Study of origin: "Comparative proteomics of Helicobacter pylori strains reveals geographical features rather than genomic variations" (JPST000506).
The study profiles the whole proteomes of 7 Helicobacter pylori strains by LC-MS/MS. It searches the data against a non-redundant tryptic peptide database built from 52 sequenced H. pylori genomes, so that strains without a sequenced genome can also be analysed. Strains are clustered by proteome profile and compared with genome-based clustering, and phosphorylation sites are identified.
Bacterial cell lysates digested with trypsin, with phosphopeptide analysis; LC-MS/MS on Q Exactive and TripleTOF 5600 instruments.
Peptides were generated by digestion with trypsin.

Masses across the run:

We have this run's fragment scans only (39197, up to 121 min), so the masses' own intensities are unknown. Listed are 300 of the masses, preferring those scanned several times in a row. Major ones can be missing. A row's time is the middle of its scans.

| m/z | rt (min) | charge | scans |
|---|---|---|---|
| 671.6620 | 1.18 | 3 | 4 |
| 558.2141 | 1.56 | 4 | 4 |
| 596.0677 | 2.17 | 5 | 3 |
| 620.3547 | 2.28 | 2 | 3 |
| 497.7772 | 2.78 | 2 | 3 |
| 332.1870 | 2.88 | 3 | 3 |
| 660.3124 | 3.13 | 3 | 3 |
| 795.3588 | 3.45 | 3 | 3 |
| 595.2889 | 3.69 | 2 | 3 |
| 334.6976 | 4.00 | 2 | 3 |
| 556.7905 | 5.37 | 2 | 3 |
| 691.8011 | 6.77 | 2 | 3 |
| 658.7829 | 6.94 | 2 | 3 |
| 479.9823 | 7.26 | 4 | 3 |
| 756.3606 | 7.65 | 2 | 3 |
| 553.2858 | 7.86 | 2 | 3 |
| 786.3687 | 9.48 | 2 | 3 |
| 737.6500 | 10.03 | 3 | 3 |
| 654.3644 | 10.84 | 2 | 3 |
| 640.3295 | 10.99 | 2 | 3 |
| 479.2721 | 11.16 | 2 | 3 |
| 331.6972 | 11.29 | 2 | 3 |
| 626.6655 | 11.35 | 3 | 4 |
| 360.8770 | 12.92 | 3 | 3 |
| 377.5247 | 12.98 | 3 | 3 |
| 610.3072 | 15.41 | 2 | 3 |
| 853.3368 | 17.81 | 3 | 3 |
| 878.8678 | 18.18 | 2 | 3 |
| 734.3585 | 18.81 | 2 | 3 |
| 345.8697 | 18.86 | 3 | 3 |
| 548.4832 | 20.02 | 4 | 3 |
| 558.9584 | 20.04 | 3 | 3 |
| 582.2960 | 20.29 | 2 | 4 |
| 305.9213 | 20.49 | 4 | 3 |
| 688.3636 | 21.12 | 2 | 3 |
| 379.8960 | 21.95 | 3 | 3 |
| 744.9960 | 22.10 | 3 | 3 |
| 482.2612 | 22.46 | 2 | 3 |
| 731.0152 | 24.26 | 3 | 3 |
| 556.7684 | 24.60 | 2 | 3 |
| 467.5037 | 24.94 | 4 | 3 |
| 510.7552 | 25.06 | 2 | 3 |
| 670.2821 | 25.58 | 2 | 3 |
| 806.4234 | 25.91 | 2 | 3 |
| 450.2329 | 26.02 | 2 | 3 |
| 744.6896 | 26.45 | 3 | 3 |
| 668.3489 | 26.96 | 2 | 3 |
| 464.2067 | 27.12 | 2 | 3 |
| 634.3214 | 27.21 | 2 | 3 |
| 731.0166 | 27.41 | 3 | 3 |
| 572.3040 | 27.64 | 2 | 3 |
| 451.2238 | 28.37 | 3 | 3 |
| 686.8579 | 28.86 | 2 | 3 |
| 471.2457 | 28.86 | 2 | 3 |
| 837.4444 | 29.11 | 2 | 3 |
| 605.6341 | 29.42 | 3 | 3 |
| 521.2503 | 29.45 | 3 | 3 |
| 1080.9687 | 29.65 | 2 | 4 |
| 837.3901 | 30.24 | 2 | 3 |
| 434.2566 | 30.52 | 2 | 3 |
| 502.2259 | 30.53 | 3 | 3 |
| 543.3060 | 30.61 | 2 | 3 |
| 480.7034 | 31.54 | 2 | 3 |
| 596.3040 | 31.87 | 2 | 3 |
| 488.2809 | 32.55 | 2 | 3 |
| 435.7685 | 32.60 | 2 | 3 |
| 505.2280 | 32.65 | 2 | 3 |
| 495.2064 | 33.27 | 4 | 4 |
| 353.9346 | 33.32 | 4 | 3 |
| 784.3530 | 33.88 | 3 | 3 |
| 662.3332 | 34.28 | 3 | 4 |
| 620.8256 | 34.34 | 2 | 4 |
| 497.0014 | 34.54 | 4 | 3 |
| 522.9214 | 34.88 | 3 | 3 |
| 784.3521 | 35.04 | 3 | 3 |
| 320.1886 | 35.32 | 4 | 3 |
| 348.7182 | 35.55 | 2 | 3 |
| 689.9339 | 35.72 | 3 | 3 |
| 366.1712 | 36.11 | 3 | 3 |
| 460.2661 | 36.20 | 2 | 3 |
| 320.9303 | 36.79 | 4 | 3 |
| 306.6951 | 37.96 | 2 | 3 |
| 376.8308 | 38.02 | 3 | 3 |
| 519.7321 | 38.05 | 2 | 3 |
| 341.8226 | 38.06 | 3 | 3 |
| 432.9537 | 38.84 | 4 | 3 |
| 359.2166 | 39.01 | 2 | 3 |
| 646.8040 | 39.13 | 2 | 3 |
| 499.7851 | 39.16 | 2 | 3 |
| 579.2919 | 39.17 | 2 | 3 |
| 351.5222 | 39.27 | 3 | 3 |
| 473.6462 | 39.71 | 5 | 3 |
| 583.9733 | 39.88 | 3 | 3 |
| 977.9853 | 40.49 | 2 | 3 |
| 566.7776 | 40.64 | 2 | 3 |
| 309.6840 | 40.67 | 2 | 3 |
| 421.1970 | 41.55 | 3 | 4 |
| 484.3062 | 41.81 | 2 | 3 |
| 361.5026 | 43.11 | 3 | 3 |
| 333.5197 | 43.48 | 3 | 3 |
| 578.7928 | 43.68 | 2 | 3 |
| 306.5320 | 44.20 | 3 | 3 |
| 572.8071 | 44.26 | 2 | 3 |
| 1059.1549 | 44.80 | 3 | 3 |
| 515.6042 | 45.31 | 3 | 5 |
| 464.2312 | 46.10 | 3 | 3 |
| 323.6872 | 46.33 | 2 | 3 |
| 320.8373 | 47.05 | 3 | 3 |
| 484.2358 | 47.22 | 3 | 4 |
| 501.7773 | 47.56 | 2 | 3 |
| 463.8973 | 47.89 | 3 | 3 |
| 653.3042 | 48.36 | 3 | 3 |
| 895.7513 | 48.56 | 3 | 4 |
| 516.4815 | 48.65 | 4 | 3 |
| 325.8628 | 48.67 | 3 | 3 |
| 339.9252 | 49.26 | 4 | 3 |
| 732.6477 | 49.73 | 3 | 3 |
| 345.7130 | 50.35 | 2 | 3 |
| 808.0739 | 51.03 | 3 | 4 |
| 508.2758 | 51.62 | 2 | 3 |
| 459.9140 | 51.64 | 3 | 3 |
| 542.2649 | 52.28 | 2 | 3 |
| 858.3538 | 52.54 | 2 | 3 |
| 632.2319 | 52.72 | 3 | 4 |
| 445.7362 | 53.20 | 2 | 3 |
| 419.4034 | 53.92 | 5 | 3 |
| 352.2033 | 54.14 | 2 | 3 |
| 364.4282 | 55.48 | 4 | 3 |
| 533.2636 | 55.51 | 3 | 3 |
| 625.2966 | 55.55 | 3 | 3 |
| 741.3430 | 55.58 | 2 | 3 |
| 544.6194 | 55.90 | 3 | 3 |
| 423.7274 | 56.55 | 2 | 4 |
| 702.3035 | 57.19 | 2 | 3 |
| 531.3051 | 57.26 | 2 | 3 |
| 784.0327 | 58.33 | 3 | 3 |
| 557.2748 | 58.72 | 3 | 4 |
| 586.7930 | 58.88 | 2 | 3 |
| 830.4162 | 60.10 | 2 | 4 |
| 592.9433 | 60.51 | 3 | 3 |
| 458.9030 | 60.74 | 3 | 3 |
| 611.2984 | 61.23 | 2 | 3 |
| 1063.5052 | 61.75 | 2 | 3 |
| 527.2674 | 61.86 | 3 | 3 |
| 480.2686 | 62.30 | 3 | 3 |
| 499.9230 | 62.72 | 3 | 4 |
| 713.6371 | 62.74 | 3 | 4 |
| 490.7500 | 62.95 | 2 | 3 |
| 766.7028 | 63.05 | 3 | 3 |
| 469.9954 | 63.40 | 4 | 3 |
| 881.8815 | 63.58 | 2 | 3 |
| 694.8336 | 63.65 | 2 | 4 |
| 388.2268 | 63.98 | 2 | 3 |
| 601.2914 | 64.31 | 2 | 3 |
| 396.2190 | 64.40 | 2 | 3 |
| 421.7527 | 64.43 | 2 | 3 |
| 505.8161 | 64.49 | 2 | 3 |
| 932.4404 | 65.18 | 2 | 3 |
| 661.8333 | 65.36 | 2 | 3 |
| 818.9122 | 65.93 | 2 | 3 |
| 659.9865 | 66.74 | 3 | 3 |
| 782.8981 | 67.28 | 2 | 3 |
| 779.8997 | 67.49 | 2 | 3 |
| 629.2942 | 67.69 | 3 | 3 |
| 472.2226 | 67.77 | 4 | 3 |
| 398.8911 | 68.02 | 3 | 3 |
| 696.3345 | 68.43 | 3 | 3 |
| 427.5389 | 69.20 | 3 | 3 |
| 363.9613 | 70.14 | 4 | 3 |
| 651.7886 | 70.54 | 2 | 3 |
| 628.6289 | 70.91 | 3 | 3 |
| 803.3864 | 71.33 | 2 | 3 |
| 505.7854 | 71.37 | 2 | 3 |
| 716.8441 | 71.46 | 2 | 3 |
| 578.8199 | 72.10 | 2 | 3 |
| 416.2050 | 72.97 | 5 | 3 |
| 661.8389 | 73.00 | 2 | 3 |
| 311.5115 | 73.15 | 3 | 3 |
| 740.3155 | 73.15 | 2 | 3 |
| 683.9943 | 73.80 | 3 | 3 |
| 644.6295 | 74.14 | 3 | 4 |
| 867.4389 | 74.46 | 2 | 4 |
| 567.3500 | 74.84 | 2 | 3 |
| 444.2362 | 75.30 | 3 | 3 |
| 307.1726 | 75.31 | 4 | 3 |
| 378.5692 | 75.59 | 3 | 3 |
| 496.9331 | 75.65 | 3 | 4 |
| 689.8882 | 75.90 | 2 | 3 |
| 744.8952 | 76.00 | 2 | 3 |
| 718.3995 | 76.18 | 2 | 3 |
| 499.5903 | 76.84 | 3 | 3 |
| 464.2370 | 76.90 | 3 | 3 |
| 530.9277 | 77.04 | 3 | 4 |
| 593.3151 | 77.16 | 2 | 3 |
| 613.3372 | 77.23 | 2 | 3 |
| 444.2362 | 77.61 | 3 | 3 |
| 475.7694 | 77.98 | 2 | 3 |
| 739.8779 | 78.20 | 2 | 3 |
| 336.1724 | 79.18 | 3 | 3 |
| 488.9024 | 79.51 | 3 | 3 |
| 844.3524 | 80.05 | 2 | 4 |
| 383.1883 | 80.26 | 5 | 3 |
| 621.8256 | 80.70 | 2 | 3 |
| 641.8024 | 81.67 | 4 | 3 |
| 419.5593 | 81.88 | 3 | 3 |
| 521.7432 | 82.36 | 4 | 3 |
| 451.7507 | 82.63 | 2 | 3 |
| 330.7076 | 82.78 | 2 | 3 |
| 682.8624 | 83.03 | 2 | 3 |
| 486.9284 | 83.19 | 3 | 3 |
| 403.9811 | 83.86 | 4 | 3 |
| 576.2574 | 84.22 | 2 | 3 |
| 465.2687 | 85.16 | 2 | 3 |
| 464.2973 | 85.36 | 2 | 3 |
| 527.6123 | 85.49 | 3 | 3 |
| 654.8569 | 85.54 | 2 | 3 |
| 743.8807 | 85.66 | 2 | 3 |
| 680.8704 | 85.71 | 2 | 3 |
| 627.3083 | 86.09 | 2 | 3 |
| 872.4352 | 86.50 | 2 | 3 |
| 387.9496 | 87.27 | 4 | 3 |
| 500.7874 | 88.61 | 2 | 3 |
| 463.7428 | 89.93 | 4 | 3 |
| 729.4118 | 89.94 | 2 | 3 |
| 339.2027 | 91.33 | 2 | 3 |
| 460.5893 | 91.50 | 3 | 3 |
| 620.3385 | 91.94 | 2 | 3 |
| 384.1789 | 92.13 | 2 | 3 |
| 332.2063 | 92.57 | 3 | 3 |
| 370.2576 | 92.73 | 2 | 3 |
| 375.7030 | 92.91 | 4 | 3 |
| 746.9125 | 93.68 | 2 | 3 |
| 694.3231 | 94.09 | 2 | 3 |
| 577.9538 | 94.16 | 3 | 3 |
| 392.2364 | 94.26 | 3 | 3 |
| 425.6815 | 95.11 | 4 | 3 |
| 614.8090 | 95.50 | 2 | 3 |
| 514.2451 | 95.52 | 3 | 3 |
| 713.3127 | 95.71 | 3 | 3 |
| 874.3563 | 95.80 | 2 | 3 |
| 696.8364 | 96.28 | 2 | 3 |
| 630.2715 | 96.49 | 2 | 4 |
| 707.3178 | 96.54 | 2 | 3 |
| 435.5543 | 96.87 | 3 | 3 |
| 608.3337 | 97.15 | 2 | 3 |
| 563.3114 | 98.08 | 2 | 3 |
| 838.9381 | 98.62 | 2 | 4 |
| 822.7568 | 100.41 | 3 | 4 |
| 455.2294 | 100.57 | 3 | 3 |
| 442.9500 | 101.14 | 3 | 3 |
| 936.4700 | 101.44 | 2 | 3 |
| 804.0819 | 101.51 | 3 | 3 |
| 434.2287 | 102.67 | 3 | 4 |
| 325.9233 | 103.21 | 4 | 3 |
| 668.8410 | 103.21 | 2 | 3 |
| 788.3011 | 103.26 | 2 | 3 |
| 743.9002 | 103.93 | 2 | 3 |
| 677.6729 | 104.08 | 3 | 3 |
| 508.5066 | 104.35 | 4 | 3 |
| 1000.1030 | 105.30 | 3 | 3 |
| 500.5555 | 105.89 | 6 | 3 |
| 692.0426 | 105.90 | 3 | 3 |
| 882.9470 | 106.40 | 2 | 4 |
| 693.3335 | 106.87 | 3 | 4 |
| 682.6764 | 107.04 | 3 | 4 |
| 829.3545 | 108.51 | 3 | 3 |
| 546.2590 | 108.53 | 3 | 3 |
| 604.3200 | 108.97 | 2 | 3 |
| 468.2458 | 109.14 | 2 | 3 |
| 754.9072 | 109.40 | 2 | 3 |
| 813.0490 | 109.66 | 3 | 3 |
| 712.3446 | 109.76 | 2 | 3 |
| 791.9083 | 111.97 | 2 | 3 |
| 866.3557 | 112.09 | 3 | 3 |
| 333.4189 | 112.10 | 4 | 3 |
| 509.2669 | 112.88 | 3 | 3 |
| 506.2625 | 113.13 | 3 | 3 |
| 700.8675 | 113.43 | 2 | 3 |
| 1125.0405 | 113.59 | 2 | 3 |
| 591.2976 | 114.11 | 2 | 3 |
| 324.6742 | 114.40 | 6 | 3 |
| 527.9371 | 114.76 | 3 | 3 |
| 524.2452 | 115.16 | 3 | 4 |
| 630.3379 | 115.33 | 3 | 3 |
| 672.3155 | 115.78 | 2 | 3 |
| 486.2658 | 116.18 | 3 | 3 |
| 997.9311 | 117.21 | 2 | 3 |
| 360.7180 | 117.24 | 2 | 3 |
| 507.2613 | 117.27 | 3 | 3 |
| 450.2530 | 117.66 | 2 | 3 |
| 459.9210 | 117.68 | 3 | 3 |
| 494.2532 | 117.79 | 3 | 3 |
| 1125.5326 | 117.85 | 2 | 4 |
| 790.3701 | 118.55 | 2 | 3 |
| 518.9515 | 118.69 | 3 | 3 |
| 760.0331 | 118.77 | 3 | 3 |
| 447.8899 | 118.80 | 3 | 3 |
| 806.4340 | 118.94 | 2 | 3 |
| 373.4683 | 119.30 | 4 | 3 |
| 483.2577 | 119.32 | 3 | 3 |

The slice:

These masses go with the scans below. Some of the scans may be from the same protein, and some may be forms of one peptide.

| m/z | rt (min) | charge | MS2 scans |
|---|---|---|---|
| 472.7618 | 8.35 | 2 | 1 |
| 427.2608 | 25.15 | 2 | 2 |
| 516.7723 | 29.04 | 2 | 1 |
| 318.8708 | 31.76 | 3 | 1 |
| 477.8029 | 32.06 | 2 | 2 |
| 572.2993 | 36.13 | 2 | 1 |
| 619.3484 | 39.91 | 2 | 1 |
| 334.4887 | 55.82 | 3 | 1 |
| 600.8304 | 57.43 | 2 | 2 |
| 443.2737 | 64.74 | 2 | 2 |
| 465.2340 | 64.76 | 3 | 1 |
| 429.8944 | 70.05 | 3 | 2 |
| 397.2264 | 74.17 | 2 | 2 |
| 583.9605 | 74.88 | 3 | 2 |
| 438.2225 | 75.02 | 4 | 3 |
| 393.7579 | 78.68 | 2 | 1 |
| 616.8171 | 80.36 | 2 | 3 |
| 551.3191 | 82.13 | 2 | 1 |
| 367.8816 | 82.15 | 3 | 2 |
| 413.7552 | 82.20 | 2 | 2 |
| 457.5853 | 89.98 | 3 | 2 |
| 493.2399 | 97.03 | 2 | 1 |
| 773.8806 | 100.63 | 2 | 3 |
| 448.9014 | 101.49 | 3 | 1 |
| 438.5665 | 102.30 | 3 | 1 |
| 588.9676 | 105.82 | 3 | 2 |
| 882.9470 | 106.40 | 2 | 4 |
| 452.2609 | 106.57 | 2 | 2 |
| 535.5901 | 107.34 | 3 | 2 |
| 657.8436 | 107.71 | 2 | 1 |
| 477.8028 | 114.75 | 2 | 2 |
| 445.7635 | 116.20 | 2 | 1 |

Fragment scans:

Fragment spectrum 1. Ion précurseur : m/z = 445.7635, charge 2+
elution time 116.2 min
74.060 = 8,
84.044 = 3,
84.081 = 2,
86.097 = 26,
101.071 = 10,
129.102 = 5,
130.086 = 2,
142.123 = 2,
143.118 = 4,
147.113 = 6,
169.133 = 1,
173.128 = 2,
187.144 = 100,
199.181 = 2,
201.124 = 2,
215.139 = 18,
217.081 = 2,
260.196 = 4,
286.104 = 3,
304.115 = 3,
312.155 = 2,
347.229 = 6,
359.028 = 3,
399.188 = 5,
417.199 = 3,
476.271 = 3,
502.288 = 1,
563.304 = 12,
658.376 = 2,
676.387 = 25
Possible sequences:
  TLLSESLK [very high]
Protein: a variant or close relative of Hop family outer membrane protein HopF (hopF, A0A7K1NYD2)
Assigned peaks:
74.060,a1
84.044,imm(E-H2O)
84.081,imm(K-NH3)
86.097,imm(L/I)
129.102,y1-H2O
130.086,y1-NH3
147.113,y1
173.128,internal-LS-CO
187.144,a2
201.124,internal-LS
215.139,b2
217.081,internal-SE
260.196,y2
286.104,internal-SES-H2O
304.115,internal-SES
347.229,y3
417.199,internal-LSES
476.271,y4
563.304,y5
658.376,y6-H2O
676.387,y6

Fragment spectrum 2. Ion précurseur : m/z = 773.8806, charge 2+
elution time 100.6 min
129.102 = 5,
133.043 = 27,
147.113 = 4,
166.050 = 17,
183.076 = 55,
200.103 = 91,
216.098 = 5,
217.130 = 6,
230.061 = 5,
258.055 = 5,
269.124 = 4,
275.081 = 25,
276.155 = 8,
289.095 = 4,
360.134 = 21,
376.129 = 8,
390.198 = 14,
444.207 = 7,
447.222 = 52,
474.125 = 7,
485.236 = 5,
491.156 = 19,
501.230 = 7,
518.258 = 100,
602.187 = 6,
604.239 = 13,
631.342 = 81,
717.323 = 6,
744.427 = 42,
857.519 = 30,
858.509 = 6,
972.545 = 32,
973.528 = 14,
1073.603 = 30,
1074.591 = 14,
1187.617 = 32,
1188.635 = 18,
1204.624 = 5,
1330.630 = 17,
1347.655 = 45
Possible sequences:
  AQC[+57.0215]NTDLIIAGNEK [very high]
Protein: Cadmium, zinc and cobalt-transporting ATPase (cadA, A0AAE7DV23)
Assigned peaks:
129.102,y1-H2O
133.043,imm(C(cam))
147.113,y1
183.076,b2-NH3
200.103,b2
216.098,internal-NT
275.081,internal-C[+57.0215]N
276.155,y2
289.095,internal-QC[+57.0215]
360.134,b3
376.129,internal-C[+57.0215]NT
390.198,y3
444.207,internal-NTDL
447.222,y4
491.156,internal-C[+57.0215]NTD
501.230,y5-NH3
518.258,y5
631.342,y6
744.427,y7
857.519,y8
972.545,y9
1187.617,y11
1330.630,y12-NH3
1347.655,y12

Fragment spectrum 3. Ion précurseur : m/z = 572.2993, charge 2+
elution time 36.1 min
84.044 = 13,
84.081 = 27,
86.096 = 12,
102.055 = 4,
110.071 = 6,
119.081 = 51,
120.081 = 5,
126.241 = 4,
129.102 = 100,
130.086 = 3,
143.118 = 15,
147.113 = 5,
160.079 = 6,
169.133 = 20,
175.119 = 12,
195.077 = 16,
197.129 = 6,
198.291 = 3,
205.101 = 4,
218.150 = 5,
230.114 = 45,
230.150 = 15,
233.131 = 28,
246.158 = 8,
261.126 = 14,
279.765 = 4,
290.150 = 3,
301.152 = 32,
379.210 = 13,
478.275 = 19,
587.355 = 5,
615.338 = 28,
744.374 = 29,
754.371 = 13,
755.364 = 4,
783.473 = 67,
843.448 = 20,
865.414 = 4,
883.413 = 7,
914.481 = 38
Possible sequences:
  TQAVEHVGFR [very high]
Protein: Outer membrane protein (B0X69_01485, A0A4Y4X4Z1)
Assigned peaks:
84.044,imm(E-H2O)
102.055,imm(E)
110.071,imm(H)
120.081,imm(F)
175.119,y1
230.114,b2
301.152,b3
379.210,y3
478.275,y4
615.338,y5
744.374,y6
843.448,y7
914.481,y8

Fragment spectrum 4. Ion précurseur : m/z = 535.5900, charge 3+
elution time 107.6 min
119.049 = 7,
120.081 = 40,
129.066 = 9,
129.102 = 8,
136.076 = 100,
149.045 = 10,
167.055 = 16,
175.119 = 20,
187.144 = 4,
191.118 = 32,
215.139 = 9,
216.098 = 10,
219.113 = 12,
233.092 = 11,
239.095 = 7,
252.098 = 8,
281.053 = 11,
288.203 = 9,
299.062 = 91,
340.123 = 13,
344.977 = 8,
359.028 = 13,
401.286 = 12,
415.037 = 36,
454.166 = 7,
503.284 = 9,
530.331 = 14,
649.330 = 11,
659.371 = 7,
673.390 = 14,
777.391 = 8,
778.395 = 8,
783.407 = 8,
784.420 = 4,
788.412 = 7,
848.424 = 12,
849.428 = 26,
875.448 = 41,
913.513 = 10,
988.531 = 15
Possible sequences:
  YNSDHISEEEIIR [very high]
Protein: Inner membrane transport protein YajR (yajR, A0AAD1DE45)
Assigned peaks:
136.076,imm(Y)
175.119,y1
288.203,y2
340.123,internal-SDH
401.286,y3
454.166,internal-NSDH
530.331,y4
659.371,y5
788.412,y6
875.448,y7
988.531,y8

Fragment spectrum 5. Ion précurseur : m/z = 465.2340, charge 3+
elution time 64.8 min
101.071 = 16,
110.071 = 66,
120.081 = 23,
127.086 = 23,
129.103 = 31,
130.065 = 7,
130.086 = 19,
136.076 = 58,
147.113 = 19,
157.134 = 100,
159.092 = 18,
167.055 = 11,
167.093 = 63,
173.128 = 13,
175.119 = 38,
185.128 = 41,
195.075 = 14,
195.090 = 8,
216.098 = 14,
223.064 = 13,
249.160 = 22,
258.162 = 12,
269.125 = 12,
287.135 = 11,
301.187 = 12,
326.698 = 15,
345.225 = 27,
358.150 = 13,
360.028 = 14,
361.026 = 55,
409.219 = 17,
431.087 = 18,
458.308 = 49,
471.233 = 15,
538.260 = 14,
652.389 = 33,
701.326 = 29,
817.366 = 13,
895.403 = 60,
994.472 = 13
Possible sequences:
  IANTVGHYEAYR [very high]
Protein: site-specific DNA-methyltransferase (adenine-specific) (fokIM_2, A0AAD1DAA5)
Assigned peaks:
110.071,imm(H)
136.076,imm(Y)
157.134,a2
175.119,y1
185.128,b2
216.098,internal-NT
269.125,internal-ANT-H2O
287.135,internal-ANT
358.150,internal-GHY
409.219,y3
538.260,y4
701.326,y5
895.403,y7
994.472,y8

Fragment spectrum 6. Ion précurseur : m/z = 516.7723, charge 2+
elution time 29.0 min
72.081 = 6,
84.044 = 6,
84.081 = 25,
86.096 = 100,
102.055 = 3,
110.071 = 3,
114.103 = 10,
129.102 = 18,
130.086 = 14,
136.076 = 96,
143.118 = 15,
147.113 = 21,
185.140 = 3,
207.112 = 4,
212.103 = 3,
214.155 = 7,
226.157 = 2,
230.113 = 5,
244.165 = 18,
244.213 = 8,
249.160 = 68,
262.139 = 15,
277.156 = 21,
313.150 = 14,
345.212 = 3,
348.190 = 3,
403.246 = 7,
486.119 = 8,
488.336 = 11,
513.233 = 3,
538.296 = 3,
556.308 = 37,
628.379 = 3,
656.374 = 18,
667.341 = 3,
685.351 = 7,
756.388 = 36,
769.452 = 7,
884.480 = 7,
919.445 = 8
Possible sequences:
  LYAEPNTPK [very high]
Protein: Transcription antitermination protein NusB (nusB, O24853)
Assigned peaks:
84.044,imm(E-H2O)
84.081,imm(K-NH3)
86.096,imm(L/I)
102.055,imm(E)
129.102,y1-H2O
130.086,y1-NH3
136.076,imm(Y)
147.113,y1
212.103,internal-PN
226.157,y2-H2O
244.165,y2
249.160,a2
277.156,b2
313.150,internal-PNT
345.212,y3
348.190,b3
538.296,y5-H2O
556.308,y5
667.341,y6-H2O
685.351,y6
756.388,y7
919.445,y8

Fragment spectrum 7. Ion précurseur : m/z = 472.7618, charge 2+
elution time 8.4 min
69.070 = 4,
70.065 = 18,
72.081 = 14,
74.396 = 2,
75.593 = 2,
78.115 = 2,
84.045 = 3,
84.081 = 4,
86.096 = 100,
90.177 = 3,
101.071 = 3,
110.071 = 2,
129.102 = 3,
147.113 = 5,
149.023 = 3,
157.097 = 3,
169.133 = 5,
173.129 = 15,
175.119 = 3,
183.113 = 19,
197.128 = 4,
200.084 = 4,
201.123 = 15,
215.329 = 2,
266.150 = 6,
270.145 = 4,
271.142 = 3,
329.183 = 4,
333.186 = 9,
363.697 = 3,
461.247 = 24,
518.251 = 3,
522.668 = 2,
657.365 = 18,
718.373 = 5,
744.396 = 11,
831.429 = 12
Possible sequences:
  ISSPVQSAR [very high]
Protein: Uncharacterized protein (BCM300_00756, A0A238GV27)
Assigned peaks:
70.065,imm(P)
72.081,imm(V)
84.045,imm(Q-NH3)
86.096,imm(L/I)
101.071,imm(Q)
169.133,internal-PV-CO
173.129,a2
175.119,y1
183.113,b2-H2O
197.128,internal-PV
201.123,b2
270.145,b3-H2O
329.183,y6++
333.186,y3
363.697,y7-H2O++
461.247,y4
657.365,y6
744.396,y7
831.429,y8

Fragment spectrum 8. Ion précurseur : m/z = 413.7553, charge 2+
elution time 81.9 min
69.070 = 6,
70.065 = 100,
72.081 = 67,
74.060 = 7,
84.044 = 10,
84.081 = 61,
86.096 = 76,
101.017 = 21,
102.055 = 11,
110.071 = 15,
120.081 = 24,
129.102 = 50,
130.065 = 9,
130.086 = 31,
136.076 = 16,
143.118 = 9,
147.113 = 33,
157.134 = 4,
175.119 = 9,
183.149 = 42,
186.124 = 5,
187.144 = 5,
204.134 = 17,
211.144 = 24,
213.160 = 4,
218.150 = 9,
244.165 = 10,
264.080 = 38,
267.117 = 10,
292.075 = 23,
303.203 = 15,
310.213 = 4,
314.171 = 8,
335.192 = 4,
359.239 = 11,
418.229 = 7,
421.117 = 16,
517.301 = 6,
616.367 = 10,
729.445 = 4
Possible sequences:
  PLVVDVGK [very high]
Protein: Hop family outer membrane protein HopF (hopF, A0A7K1NYD2)
Assigned peaks:
70.065,imm(P)
72.081,imm(V)
84.081,imm(K-NH3)
86.096,imm(L/I)
129.102,y1-H2O
130.086,y1-NH3
147.113,y1
183.149,a2
186.124,y2-H2O
204.134,y2
211.144,b2
213.160,internal-LV
303.203,y3
310.213,b3
314.171,internal-VVD
418.229,y4
517.301,y5
616.367,y6
729.445,y7

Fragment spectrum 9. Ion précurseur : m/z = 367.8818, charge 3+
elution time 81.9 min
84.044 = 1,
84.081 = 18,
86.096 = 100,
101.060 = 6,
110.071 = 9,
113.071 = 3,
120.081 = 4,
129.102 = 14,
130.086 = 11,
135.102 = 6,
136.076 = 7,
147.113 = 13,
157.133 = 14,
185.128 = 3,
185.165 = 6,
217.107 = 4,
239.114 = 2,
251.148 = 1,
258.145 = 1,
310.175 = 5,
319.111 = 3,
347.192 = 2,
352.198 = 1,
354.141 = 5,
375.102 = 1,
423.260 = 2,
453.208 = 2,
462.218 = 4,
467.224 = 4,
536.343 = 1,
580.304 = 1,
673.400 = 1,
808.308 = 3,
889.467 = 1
Possible sequences:
  IVDTHIIYK [very high]
Protein: Non-functional type II restriction endonuclease (NCTC13094_00200, A0A377RKB2)
Assigned peaks:
84.081,imm(K-NH3)
86.096,imm(L/I)
110.071,imm(H)
129.102,y1-H2O
130.086,y1-NH3
136.076,imm(Y)
147.113,y1
185.165,a2
239.114,internal-TH
251.148,internal-HI
310.175,y2
352.198,internal-THI
354.141,internal-DTH
423.260,y3
453.208,internal-VDTH
467.224,internal-DTHI
536.343,y4
673.400,y5
889.467,y7

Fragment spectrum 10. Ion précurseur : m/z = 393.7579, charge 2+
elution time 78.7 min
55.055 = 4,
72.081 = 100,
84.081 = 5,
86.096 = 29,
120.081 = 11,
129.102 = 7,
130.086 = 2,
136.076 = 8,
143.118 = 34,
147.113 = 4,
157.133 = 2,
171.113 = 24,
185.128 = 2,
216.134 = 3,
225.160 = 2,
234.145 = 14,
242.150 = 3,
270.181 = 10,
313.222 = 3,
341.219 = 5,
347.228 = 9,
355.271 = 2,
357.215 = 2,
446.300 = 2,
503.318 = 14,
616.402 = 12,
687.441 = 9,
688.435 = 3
Possible sequences:
  VALGVISK [very high]
Protein: Amino acid binding protein (cjaA, Q9RNF9)
Assigned peaks:
72.081,imm(V)
84.081,imm(K-NH3)
86.096,imm(L/I)
129.102,y1-H2O
130.086,y1-NH3
143.118,a2
147.113,y1
157.133,internal-AL-CO
171.113,b2
185.128,internal-AL
216.134,y2-H2O
234.145,y2
242.150,internal-ALG
270.181,internal-LGV
313.222,a4
341.219,b4
347.228,y3
357.215,internal-GVIS
446.300,y4
503.318,y5
616.402,y6
687.441,y7

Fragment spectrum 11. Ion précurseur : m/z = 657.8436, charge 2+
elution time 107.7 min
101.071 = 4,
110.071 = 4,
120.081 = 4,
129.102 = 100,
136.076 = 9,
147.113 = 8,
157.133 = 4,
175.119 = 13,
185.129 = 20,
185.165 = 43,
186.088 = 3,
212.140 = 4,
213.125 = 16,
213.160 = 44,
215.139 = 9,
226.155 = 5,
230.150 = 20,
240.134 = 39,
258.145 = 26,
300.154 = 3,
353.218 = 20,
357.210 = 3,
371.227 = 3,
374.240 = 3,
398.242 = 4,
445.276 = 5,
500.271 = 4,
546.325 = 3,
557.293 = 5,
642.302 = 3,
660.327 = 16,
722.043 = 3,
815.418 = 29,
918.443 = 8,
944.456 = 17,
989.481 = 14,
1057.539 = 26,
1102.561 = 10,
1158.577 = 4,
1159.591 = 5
Possible sequences:
  [+57.0215]-VTLEGVPSYHR [high]
Protein: a variant or close relative of Aminopeptidase P family protein (HG562_02295, A0AAE7P767)
Assigned peaks:
110.071,imm(H)
129.102,a1
136.076,imm(Y)
175.119,y1
215.139,internal-TL
230.150,a2
240.134,b2-H2O
258.145,b2
300.154,internal-LEG
353.218,b3-H2O
371.227,b3
500.271,b4
557.293,b5
642.302,y5-NH3
815.418,y7
944.456,y8
1057.539,y9
1158.577,y10

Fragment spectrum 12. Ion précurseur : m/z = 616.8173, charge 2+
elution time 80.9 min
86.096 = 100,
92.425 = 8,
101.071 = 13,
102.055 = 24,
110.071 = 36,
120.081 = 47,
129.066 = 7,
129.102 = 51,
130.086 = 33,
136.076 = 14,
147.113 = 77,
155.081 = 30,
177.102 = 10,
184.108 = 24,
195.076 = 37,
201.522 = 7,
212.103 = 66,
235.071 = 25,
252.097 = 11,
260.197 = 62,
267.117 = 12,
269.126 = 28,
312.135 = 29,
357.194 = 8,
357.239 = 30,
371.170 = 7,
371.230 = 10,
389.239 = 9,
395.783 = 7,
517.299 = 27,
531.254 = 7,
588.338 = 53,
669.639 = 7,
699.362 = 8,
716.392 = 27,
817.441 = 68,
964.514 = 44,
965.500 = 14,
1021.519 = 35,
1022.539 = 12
Possible sequences:
  NPGFTQAQELK [very high]
Protein: Hop family outer membrane protein HopF (hopF, A0A7K1NYD2)
Assigned peaks:
86.096,imm(L/I)
101.071,imm(Q)
102.055,imm(E)
120.081,imm(F)
129.102,y1-H2O
130.086,y1-NH3
147.113,y1
155.081,internal-PG
184.108,a2
195.076,b2-NH3
212.103,b2
252.097,b3-NH3
260.197,y2
269.126,b3
371.230,y3-H2O
389.239,y3
517.299,y4
531.254,internal-PGFTQ
588.338,y5
699.362,y6-NH3
716.392,y6
817.441,y7
964.514,y8
1021.519,y9

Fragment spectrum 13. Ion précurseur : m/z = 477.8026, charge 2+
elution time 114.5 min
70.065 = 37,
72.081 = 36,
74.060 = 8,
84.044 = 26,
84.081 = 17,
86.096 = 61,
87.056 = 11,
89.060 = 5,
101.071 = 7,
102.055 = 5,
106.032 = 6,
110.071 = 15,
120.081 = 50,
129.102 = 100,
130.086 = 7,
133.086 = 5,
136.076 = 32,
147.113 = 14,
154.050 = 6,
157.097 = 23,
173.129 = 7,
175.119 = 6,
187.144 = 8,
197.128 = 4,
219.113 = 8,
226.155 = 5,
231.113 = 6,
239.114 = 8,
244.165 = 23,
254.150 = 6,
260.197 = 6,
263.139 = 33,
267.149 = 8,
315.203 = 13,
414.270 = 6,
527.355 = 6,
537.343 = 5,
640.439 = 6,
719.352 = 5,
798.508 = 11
Possible sequences:
  GVGTILVAPK [very high]
Protein: a variant or close relative of Ketol-acid reductoisomerase (NADP(+)) (ilvC, O25097)
Assigned peaks:
70.065,imm(P)
72.081,imm(V)
74.060,imm(T)
84.081,imm(K-NH3)
86.096,imm(L/I)
129.102,a2
130.086,y1-NH3
147.113,y1
157.097,b2
226.155,y2-H2O
244.165,y2
315.203,y3
414.270,y4
527.355,y5
640.439,y6
798.508,y8

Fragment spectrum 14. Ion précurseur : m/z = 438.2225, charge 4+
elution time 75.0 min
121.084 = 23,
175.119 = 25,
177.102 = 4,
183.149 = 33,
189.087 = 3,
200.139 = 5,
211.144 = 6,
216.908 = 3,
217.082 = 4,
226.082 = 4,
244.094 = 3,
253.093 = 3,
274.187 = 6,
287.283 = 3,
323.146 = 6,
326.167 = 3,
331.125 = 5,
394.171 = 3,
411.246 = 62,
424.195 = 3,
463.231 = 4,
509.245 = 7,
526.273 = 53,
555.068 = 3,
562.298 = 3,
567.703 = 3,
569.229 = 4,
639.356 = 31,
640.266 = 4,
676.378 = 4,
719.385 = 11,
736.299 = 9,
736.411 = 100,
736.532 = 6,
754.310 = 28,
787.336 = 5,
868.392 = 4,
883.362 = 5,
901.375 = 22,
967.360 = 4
Possible sequences:
  FGQHTSENIPIDHVR [moderate]
  FGQHTSENIPLDHVR [very low]
Protein: Cell division protein FtsZ (ftsZ, A0A1Q2RL55)
Assigned peaks (top candidate):
175.119,y1
177.102,a2
183.149,internal-IP-CO
189.087,internal-TS
211.144,internal-IP
217.082,internal-SE
226.082,internal-EN-H2O
244.094,internal-EN
253.093,internal-DH
274.187,y2
323.146,internal-GQH
331.125,internal-SEN
394.171,b7++
411.246,y3
424.195,internal-GQHT
463.231,internal-PIDH
509.245,y4-NH3
526.273,y4
562.298,internal-PIDHV
639.356,y5
719.385,y6-NH3
736.411,y6
787.336,b7
883.362,b8-H2O
901.375,b8

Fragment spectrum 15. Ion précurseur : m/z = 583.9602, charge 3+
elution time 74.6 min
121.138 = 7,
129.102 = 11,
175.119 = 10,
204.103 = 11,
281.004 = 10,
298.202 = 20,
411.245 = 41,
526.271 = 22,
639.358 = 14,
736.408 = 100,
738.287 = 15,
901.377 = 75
Possible sequences:
  FGQHTSENIPIDHVR [moderate]
  FGQHTSENIPLDHVR [very low]
Protein: Cell division protein FtsZ (ftsZ, A0A1Q2RL55)
Assigned peaks (top candidate):
175.119,y1
411.245,y3
526.271,y4
639.358,y5
736.408,y6
901.377,b8

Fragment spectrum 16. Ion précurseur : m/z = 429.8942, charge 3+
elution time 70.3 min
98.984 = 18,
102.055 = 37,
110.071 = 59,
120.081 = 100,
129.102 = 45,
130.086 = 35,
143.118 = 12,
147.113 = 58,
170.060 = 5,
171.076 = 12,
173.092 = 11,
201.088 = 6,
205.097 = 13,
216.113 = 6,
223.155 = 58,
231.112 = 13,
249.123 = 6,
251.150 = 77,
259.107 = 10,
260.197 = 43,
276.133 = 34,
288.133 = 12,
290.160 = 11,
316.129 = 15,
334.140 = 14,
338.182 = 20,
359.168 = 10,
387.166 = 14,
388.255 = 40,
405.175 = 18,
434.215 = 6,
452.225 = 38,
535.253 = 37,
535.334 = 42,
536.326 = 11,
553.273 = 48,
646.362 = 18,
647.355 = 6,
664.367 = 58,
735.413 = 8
Possible sequences:
  HISNTAEFGAIK [very high]
Protein: Ketol-acid reductoisomerase (NADP(+)) (ilvC, O25097)
Assigned peaks:
102.055,imm(E)
110.071,imm(H)
120.081,imm(F)
129.102,y1-H2O
130.086,y1-NH3
147.113,y1
173.092,internal-TA
201.088,internal-AE
205.097,internal-FG
223.155,a2
251.150,b2
260.197,y2
276.133,internal-FGA
316.129,internal-EFG-H2O
334.140,internal-EFG
338.182,b3
388.255,y4
405.175,internal-AEFG
434.215,b4-H2O
452.225,b4
553.273,b5
664.367,y6

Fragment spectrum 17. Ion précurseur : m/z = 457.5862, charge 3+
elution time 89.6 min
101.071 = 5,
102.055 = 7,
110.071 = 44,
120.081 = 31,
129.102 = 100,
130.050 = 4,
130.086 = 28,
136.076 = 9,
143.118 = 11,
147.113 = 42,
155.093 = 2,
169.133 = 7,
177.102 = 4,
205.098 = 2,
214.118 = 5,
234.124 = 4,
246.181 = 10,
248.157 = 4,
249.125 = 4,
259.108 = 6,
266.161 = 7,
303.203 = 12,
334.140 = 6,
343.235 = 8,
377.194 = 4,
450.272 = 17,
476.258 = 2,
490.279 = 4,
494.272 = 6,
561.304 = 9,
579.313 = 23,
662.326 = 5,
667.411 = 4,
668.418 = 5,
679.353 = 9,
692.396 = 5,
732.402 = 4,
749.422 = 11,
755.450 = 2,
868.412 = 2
Possible sequences:
  HKLDQGIEFGVK [very high]
Protein: Hop family outer membrane protein HopF (hopF, A0A7K1NYD2)
Assigned peaks:
101.071,imm(Q)
102.055,imm(E)
110.071,imm(H)
120.081,imm(F)
129.102,y1-H2O
130.086,y1-NH3
147.113,y1
177.102,internal-FG-CO
205.098,internal-FG
246.181,y2
266.161,b2
303.203,y3
334.140,internal-EFG
450.272,y4
476.258,b4-H2O
494.272,b4
561.304,y5-H2O
579.313,y5
662.326,b6-NH3
679.353,b6
692.396,y6
749.422,y7

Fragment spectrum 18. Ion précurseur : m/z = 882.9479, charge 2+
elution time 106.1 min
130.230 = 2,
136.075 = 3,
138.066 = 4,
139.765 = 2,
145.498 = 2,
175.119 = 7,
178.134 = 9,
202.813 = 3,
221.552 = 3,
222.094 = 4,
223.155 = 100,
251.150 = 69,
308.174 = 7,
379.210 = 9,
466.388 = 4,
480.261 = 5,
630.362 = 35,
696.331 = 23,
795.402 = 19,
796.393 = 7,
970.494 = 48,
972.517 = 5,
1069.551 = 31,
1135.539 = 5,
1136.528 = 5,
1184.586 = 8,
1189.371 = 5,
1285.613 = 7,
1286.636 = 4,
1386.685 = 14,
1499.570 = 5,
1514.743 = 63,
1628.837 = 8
Possible sequences:
  HIGATTDVPAGDIGVGER [very high]
Protein: NADP-specific glutamate dehydrogenase (gdhA, P55990)
Assigned peaks:
175.119,y1
223.155,a2
251.150,b2
308.174,b3
379.210,b4
480.261,b5
630.362,y6
696.331,b7
795.402,b8
970.494,y10
1069.551,y11
1135.539,b12
1184.586,y12
1386.685,y14
1514.743,y16

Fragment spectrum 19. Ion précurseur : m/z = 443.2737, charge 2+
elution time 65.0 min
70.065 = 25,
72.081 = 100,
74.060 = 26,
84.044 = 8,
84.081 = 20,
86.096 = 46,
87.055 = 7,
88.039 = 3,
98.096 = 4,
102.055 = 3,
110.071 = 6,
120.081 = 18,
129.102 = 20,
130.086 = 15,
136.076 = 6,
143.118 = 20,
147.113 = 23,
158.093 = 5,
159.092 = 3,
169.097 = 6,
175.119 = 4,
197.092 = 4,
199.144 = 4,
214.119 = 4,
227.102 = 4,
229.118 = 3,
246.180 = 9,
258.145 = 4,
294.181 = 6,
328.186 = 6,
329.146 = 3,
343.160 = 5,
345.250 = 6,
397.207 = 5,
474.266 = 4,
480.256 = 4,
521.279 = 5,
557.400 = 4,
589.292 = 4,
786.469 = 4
Possible sequences:
  VNDIVVVK [very high]
Protein: Cadmium, zinc and cobalt-transporting ATPase (cadA, A0AAE7DV23)
Assigned peaks:
72.081,imm(V)
84.081,imm(K-NH3)
86.096,imm(L/I)
87.055,imm(N)
88.039,imm(D)
129.102,y1-H2O
130.086,y1-NH3
147.113,y1
197.092,b2-NH3
199.144,internal-VV
214.119,b2
229.118,internal-DI
246.180,y2
328.186,internal-DIV
329.146,b3
343.160,internal-NDI
345.250,y3
557.400,y5
786.469,y7

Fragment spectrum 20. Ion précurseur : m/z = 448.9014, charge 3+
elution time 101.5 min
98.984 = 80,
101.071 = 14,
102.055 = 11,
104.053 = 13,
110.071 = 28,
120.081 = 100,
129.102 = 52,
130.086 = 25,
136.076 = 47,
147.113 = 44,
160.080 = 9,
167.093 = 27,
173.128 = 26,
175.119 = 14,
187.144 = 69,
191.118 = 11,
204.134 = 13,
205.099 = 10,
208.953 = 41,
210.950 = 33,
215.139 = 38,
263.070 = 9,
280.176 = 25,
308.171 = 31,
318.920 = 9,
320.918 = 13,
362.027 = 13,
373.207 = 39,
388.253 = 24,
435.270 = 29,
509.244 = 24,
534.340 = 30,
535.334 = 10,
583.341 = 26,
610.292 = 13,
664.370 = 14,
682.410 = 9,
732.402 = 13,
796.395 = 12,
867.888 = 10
Possible sequences:
  [+57.0215]-HISNTAEFGAIK [low]
  H[+57.0215]ISNTAEFGAIK [very low]
Protein: Ketol-acid reductoisomerase (NADP(+)) (ilvC, O25097), if the peptide is right
Assigned peaks (top candidate):
102.055,imm(E)
110.071,imm(H)
120.081,imm(F)
129.102,y1-H2O
130.086,y1-NH3
147.113,y1
167.093,a1
280.176,a2
308.171,b2
388.253,y4
509.244,b4
535.334,y5
610.292,b5
664.370,y6

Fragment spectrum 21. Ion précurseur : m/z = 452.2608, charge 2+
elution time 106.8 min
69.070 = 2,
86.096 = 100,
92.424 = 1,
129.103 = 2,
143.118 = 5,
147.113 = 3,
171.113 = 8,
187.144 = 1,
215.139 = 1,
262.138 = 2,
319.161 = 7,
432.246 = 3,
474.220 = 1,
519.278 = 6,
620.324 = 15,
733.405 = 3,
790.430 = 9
Possible sequences:
  LGITSLGDK [very high]
Protein: Amino acid binding protein (cjaA, Q9RNF9)
Assigned peaks:
86.096,imm(L/I)
129.103,y1-H2O
143.118,a2
147.113,y1
171.113,b2
187.144,internal-IT-CO
215.139,internal-IT
262.138,y2
319.161,y3
432.246,y4
519.278,y5
620.324,y6
733.405,y7
790.430,y8

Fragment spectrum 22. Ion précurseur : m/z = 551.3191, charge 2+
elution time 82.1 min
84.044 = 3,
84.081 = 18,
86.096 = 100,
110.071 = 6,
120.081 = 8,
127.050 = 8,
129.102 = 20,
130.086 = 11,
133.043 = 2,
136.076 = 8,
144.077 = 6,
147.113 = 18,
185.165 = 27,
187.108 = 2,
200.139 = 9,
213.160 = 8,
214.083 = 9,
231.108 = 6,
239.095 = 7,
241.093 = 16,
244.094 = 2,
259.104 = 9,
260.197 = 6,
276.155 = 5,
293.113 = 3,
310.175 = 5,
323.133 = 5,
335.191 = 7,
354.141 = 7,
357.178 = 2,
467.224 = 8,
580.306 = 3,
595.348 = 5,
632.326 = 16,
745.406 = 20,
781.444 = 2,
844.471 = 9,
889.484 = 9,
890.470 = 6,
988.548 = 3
The same neutral mass as scan 9, in a different charge state and at about the same time. The peaks in common include scan 9's y1, y2 and y7.
Possible sequences:
  IVDTHIIYK [high]
Protein: Non-functional type II restriction endonuclease (NCTC13094_00200, A0A377RKB2)
Assigned peaks:
84.081,imm(K-NH3)
86.096,imm(L/I)
110.071,imm(H)
129.102,y1-H2O
130.086,y1-NH3
136.076,imm(Y)
147.113,y1
185.165,a2
213.160,b2
310.175,y2
354.141,internal-DTH
467.224,internal-DTHI
889.484,y7
988.548,y8

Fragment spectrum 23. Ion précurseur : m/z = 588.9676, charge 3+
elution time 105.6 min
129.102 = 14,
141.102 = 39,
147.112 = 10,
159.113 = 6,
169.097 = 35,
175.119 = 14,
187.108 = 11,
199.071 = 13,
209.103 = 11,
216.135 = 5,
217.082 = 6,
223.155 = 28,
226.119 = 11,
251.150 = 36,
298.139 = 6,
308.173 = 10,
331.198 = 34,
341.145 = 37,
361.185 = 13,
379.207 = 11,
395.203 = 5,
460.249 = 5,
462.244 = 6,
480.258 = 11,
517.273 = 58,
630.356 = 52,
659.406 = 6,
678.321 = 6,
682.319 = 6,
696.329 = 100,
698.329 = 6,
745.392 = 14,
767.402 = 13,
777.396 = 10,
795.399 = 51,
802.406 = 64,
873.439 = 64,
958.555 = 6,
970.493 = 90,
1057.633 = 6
Same neutral mass as scan 18, in a different charge state. The peaks in common include that scan's b3, b4, b5, b7, b8, y1, y6 and y10.
Possible sequences:
  HIGATTDVPAGDIGVGER [very high]
Protein: NADP-specific glutamate dehydrogenase (gdhA, P55990)
Assigned peaks:
141.102,internal-PA-CO
169.097,internal-PA
175.119,y1
199.071,internal-TD-H2O
217.082,internal-TD
223.155,a2
226.119,internal-PAG
251.150,b2
308.173,b3
341.145,internal-PAGD
361.185,y3
379.207,b4
460.249,y4
462.244,b5-H2O
480.258,b5
517.273,y5
630.356,y6
678.321,b7-H2O
696.329,b7
745.392,y7
767.402,a8
777.396,b8-H2O
795.399,b8
802.406,y8
873.439,y9
970.493,y10

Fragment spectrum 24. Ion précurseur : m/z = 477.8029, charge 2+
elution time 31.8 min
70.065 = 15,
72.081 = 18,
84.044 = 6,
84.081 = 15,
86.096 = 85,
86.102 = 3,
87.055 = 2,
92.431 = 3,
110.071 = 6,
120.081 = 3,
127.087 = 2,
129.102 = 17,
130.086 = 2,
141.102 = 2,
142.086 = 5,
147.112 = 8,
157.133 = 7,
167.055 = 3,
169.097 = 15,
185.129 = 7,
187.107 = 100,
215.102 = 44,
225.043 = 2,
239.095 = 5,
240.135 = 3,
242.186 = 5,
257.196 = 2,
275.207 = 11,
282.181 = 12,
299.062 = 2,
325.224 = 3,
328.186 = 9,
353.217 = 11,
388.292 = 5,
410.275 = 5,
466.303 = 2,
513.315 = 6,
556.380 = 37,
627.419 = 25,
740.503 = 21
Possible sequences:
  DVIAPAIKK [very high]
Protein: Amino acid binding protein (cjaA, Q9RNF9)
Assigned peaks:
70.065,imm(P)
72.081,imm(V)
84.081,imm(K-NH3)
86.096,imm(L/I)
129.102,y1-H2O
130.086,y1-NH3
141.102,internal-AP-CO
147.112,y1
157.133,internal-IA-CO
169.097,internal-AP
185.129,internal-IA
187.107,a2
215.102,b2
240.135,internal-APA
242.186,internal-IK
257.196,y2-H2O
275.207,y2
282.181,internal-IAP
328.186,b3
353.217,internal-IAPA
388.292,y3
410.275,internal-PAIK
556.380,y5
627.419,y6
740.503,y7

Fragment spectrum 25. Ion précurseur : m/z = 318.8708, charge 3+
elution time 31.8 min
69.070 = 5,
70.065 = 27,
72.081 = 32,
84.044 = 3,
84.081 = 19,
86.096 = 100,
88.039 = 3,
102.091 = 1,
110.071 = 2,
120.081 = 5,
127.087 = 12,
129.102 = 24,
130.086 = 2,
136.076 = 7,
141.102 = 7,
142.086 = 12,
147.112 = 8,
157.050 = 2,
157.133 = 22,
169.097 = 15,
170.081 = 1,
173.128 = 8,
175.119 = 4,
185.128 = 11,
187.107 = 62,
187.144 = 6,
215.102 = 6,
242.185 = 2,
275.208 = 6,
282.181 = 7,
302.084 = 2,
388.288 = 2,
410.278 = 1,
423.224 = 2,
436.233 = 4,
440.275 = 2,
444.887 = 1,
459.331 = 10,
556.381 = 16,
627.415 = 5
The same neutral mass as scan 24, at another charge and at about the same time. Shared peaks include that scan's b2, y1, y2, y3, y5 and y6.
Possible sequences:
  DVIAPAIKK [very high]
Protein: Amino acid binding protein (cjaA, Q9RNF9)
Assigned peaks:
70.065,imm(P)
72.081,imm(V)
84.081,imm(K-NH3)
86.096,imm(L/I)
88.039,a1
129.102,y1-H2O
130.086,y1-NH3
141.102,internal-AP-CO
147.112,y1
157.133,internal-IA-CO
169.097,internal-AP
185.128,internal-IA
187.107,a2
215.102,b2
242.185,internal-IK
275.208,y2
282.181,internal-IAP
388.288,y3
410.278,internal-PAIK
459.331,y4
556.381,y5
627.415,y6

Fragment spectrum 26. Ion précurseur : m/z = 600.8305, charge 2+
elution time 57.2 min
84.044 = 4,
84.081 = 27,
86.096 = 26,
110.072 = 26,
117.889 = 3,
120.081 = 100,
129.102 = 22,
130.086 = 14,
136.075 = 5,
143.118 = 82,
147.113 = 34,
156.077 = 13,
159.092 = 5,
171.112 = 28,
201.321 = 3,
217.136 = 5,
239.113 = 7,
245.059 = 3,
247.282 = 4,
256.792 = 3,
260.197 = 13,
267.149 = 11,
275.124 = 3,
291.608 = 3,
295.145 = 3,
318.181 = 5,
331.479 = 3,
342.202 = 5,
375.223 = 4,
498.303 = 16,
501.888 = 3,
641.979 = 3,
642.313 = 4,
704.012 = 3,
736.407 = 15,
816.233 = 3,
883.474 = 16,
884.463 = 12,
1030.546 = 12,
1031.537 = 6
Possible sequences:
  AVFFTHHTLK [very high]
Protein: carbonic anhydrase (BB413_06465, A0A2A6XFN4)
Assigned peaks:
84.081,imm(K-NH3)
86.096,imm(L/I)
110.072,imm(H)
120.081,imm(F)
129.102,y1-H2O
130.086,y1-NH3
143.118,a2
147.113,y1
171.112,b2
239.113,internal-TH
260.197,y2
267.149,internal-FF-CO
275.124,internal-HH
295.145,internal-FF
318.181,b3
498.303,y4
736.407,y6
883.474,y7
1030.546,y8

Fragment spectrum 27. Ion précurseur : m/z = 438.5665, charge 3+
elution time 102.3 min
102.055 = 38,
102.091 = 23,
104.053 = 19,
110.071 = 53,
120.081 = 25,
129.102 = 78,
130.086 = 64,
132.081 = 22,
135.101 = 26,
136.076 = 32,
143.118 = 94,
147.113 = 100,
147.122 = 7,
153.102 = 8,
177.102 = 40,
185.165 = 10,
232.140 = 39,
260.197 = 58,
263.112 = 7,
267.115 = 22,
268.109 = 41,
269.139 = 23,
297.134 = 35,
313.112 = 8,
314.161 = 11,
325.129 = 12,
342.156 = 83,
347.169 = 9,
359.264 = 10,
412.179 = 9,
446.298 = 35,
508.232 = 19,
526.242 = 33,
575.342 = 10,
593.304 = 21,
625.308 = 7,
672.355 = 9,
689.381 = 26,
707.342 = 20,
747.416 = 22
Possible sequences:
  [+57.0215]-FHPSVNESVIK [low]
  FH[+57.0215]PSVNESVIK [very low]
Protein: NADP-specific glutamate dehydrogenase (gdhA, P55990), if the peptide is right
Assigned peaks (top candidate):
102.055,imm(E)
110.071,imm(H)
120.081,imm(F)
129.102,y1-H2O
130.086,y1-NH3
147.113,y1
177.102,a1
260.197,y2
314.161,a2
342.156,b2
359.264,y3
446.298,y4
508.232,b4-H2O
526.242,b4
575.342,y5
625.308,b5
672.355,y6-NH3
689.381,y6

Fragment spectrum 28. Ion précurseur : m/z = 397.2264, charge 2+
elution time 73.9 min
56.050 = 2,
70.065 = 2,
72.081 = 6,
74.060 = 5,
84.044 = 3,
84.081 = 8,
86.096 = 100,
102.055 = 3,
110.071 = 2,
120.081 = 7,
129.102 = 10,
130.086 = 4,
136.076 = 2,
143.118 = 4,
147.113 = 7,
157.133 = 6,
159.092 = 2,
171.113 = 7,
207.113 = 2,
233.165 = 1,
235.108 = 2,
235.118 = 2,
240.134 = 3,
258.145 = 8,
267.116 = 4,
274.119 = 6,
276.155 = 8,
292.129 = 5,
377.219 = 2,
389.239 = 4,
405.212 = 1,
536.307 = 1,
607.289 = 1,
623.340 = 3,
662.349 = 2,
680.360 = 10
Possible sequences:
  LGSFIEK [very high]
Protein: Hop family outer membrane protein HopF (hopF, A0A7K1NYD2)
Assigned peaks:
84.044,imm(E-H2O)
84.081,imm(K-NH3)
86.096,imm(L/I)
102.055,imm(E)
120.081,imm(F)
129.102,y1-H2O
130.086,y1-NH3
143.118,a2
147.113,y1
171.113,b2
207.113,internal-SF-CO
235.108,internal-SF
240.134,b3-H2O
258.145,b3
274.119,internal-GSF-H2O
276.155,y2
292.129,internal-GSF
377.219,a4
389.239,y3
405.212,b4
536.307,y4
623.340,y5
662.349,y6-H2O
680.360,y6

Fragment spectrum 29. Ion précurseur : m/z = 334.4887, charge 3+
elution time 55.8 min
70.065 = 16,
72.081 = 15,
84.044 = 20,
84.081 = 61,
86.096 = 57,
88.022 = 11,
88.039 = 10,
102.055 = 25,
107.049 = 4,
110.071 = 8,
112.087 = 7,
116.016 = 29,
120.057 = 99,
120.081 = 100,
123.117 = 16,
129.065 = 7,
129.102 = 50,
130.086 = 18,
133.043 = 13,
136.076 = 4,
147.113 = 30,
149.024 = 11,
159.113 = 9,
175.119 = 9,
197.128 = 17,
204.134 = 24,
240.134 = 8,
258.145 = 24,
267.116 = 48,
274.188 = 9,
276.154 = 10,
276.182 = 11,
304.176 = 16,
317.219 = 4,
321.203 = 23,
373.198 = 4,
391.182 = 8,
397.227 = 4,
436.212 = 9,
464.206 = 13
Possible sequences:
  RFC[+57.0215]FDEK [very high]
Protein: Carboxy-S-adenosyl-L-methionine synthase (cmoA, O25150)
Assigned peaks:
84.044,imm(E-H2O)
84.081,imm(K-NH3)
88.039,imm(D)
102.055,imm(E)
112.087,imm(R-NH3)
120.081,imm(F)
129.102,y1-H2O
130.086,y1-NH3
133.043,imm(C(cam))
147.113,y1
258.145,y2-H2O
276.154,y2
276.182,a2
304.176,b2
391.182,y3
436.212,a3
464.206,b3

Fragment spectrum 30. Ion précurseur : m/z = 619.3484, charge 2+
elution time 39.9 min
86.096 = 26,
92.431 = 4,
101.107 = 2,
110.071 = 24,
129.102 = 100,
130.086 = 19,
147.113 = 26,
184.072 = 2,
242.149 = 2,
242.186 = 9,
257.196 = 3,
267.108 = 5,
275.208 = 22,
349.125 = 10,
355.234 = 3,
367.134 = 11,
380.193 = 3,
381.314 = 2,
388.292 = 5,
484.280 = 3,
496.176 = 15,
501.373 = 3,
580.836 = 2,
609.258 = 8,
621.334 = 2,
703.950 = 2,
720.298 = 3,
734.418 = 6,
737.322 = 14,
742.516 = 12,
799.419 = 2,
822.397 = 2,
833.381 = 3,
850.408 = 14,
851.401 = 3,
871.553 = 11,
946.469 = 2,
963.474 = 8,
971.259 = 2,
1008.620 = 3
Possible sequences:
  NDHEIQLLKK [very high]
Protein: Aminopeptidase P family protein (HG562_02295, A0AAE7P767)
Assigned peaks:
86.096,imm(L/I)
101.107,imm(K)
110.071,imm(H)
129.102,y1-H2O
130.086,y1-NH3
147.113,y1
242.149,internal-IQ
242.186,internal-LK
257.196,y2-H2O
267.108,internal-HE
275.208,y2
349.125,b3-H2O
355.234,internal-IQL
367.134,b3
380.193,internal-HEI
388.292,y3
496.176,b4
501.373,y4
609.258,b5
720.298,b6-NH3
737.322,b6
742.516,y6
833.381,b7-NH3
850.408,b7
871.553,y7
946.469,b8-NH3
963.474,b8
1008.620,y8

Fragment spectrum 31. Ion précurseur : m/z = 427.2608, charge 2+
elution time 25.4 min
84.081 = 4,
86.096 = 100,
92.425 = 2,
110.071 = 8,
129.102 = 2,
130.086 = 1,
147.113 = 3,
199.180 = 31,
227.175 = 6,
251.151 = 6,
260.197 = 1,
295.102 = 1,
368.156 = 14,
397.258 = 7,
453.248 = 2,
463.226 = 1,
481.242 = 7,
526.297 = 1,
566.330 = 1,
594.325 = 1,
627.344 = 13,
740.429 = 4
Possible sequences:
  LLTEHLK [very high]
Protein: Small ribosomal subunit protein uS15 (rpsO, P56022)
Assigned peaks:
84.081,imm(K-NH3)
86.096,imm(L/I)
110.071,imm(H)
129.102,y1-H2O
130.086,y1-NH3
147.113,y1
199.180,a2
227.175,b2
251.151,internal-HL
260.197,y2
368.156,internal-TEH
397.258,y3
481.242,internal-LTEH
526.297,y4
566.330,a5
594.325,b5
627.344,y5
740.429,y6

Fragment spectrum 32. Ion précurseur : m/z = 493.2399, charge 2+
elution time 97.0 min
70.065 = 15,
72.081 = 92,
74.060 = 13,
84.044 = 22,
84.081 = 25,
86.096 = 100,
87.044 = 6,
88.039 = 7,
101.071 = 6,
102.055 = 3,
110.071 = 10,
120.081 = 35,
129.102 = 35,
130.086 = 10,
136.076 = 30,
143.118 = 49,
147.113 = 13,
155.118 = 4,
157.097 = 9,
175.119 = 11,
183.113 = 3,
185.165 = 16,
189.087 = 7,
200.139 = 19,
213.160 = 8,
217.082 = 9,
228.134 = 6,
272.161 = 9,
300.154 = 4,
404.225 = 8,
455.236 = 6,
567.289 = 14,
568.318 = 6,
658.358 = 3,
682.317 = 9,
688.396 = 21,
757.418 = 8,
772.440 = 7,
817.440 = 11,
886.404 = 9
Possible sequences:
  VGFDYASAR [very high]
Protein: Lipopolysaccharide heptosyltransferase 1 (waaC, A0AAC8SAZ0)
Assigned peaks:
72.081,imm(V)
88.039,imm(D)
120.081,imm(F)
129.102,a2
136.076,imm(Y)
157.097,b2
175.119,y1
404.225,y4
567.289,y5
682.317,y6
886.404,y8

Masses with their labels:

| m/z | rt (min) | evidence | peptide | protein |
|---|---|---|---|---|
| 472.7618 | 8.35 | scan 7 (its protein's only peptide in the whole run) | ISSPVQSAR | Uncharacterized protein (A0A238GV27) (rests on one peptide) |
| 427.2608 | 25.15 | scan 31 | LLTEHLK | rpsO |
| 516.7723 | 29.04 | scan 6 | LYAEPNTPK | nusB |
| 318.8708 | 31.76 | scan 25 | DVIAPAIKK | cjaA |
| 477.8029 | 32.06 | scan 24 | DVIAPAIKK | cjaA |
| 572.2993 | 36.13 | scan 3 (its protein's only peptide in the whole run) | TQAVEHVGFR | Outer membrane protein (A0A4Y4X4Z1) (rests on one peptide) |
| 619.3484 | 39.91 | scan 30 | NDHEIQLLKK | Aminopeptidase P family protein (A0AAE7P767) |
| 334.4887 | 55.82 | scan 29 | RFC[+57.0215]FDEK | cmoA |
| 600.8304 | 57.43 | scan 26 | AVFFTHHTLK | carbonic anhydrase (A0A2A6XFN4) |
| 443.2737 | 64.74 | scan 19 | VNDIVVVK | cadA |
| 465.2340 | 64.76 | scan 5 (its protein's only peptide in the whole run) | IANTVGHYEAYR | site-specific DNA-methyltransferase (adenine-specific) (A0AAD1DAA5) (rests on one peptide) |
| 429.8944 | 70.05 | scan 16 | HISNTAEFGAIK | ilvC |
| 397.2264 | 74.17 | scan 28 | LGSFIEK | hopF |
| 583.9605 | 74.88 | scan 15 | FGQHTSENIPIDHVR (I or L uncertain) | ftsZ |
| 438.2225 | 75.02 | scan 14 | FGQHTSENIPIDHVR (I or L uncertain) | ftsZ |
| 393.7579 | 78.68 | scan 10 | VALGVISK | cjaA |
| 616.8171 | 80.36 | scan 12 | NPGFTQAQELK | hopF |
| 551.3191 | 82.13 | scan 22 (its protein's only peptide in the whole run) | IVDTHIIYK | Non-functional type II restriction endonuclease (A0A377RKB2) (rests on one peptide) |
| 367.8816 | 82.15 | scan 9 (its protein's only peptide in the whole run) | IVDTHIIYK | Non-functional type II restriction endonuclease (A0A377RKB2) (rests on one peptide) |
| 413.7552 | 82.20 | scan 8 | PLVVDVGK | hopF |
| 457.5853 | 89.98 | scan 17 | HKLDQGIEFGVK | hopF |
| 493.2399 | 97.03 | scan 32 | VGFDYASAR | waaC |
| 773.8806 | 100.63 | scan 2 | AQC[+57.0215]NTDLIIAGNEK | cadA |
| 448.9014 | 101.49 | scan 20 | [+57.0215]-HISNTAEFGAIK (only a guess) | ilvC, if the peptide is right |
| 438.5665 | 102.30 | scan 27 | [+57.0215]-FHPSVNESVIK (only a guess) | gdhA, if the peptide is right |
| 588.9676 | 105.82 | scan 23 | HIGATTDVPAGDIGVGER | gdhA |
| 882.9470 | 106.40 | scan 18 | HIGATTDVPAGDIGVGER | gdhA |
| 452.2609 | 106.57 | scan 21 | LGITSLGDK | cjaA |
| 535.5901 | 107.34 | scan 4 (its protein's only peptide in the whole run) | YNSDHISEEEIIR | yajR (rests on one peptide) |
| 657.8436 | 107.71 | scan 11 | [+57.0215]-VTLEGVPSYHR | a variant or close relative of Aminopeptidase P family protein (A0AAE7P767) |
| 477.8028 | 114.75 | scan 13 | GVGTILVAPK | a variant or close relative of ilvC |
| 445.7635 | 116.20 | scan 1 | TLLSESLK | a variant or close relative of hopF |

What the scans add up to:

- Scans 1, 8, 12, 17 and 28: 5 peptides of Hop family outer membrane protein HopF (hopF, A0A7K1NYD2) or of its close relatives.
- Scans 2 and 19: 2 peptides of Cadmium, zinc and cobalt-transporting ATPase (cadA, A0AAE7DV23). These scans cover residues 209-216 and 463-476 of its 686 residues.
- Scans 10, 21, 24 and 25: 3 peptides of Amino acid binding protein (cjaA, Q9RNF9). These scans cover residues 141-148 and 224-241 of its 287 residues.
- Scans 11 and 30: 2 peptides of Aminopeptidase P family protein (HG562_02295, A0AAE7P767) or of its close relatives.
- Scans 13 and 16: 2 peptides of Ketol-acid reductoisomerase (NADP(+)) (ilvC, O25097) or of its close relatives. Scan 20 may belong here too.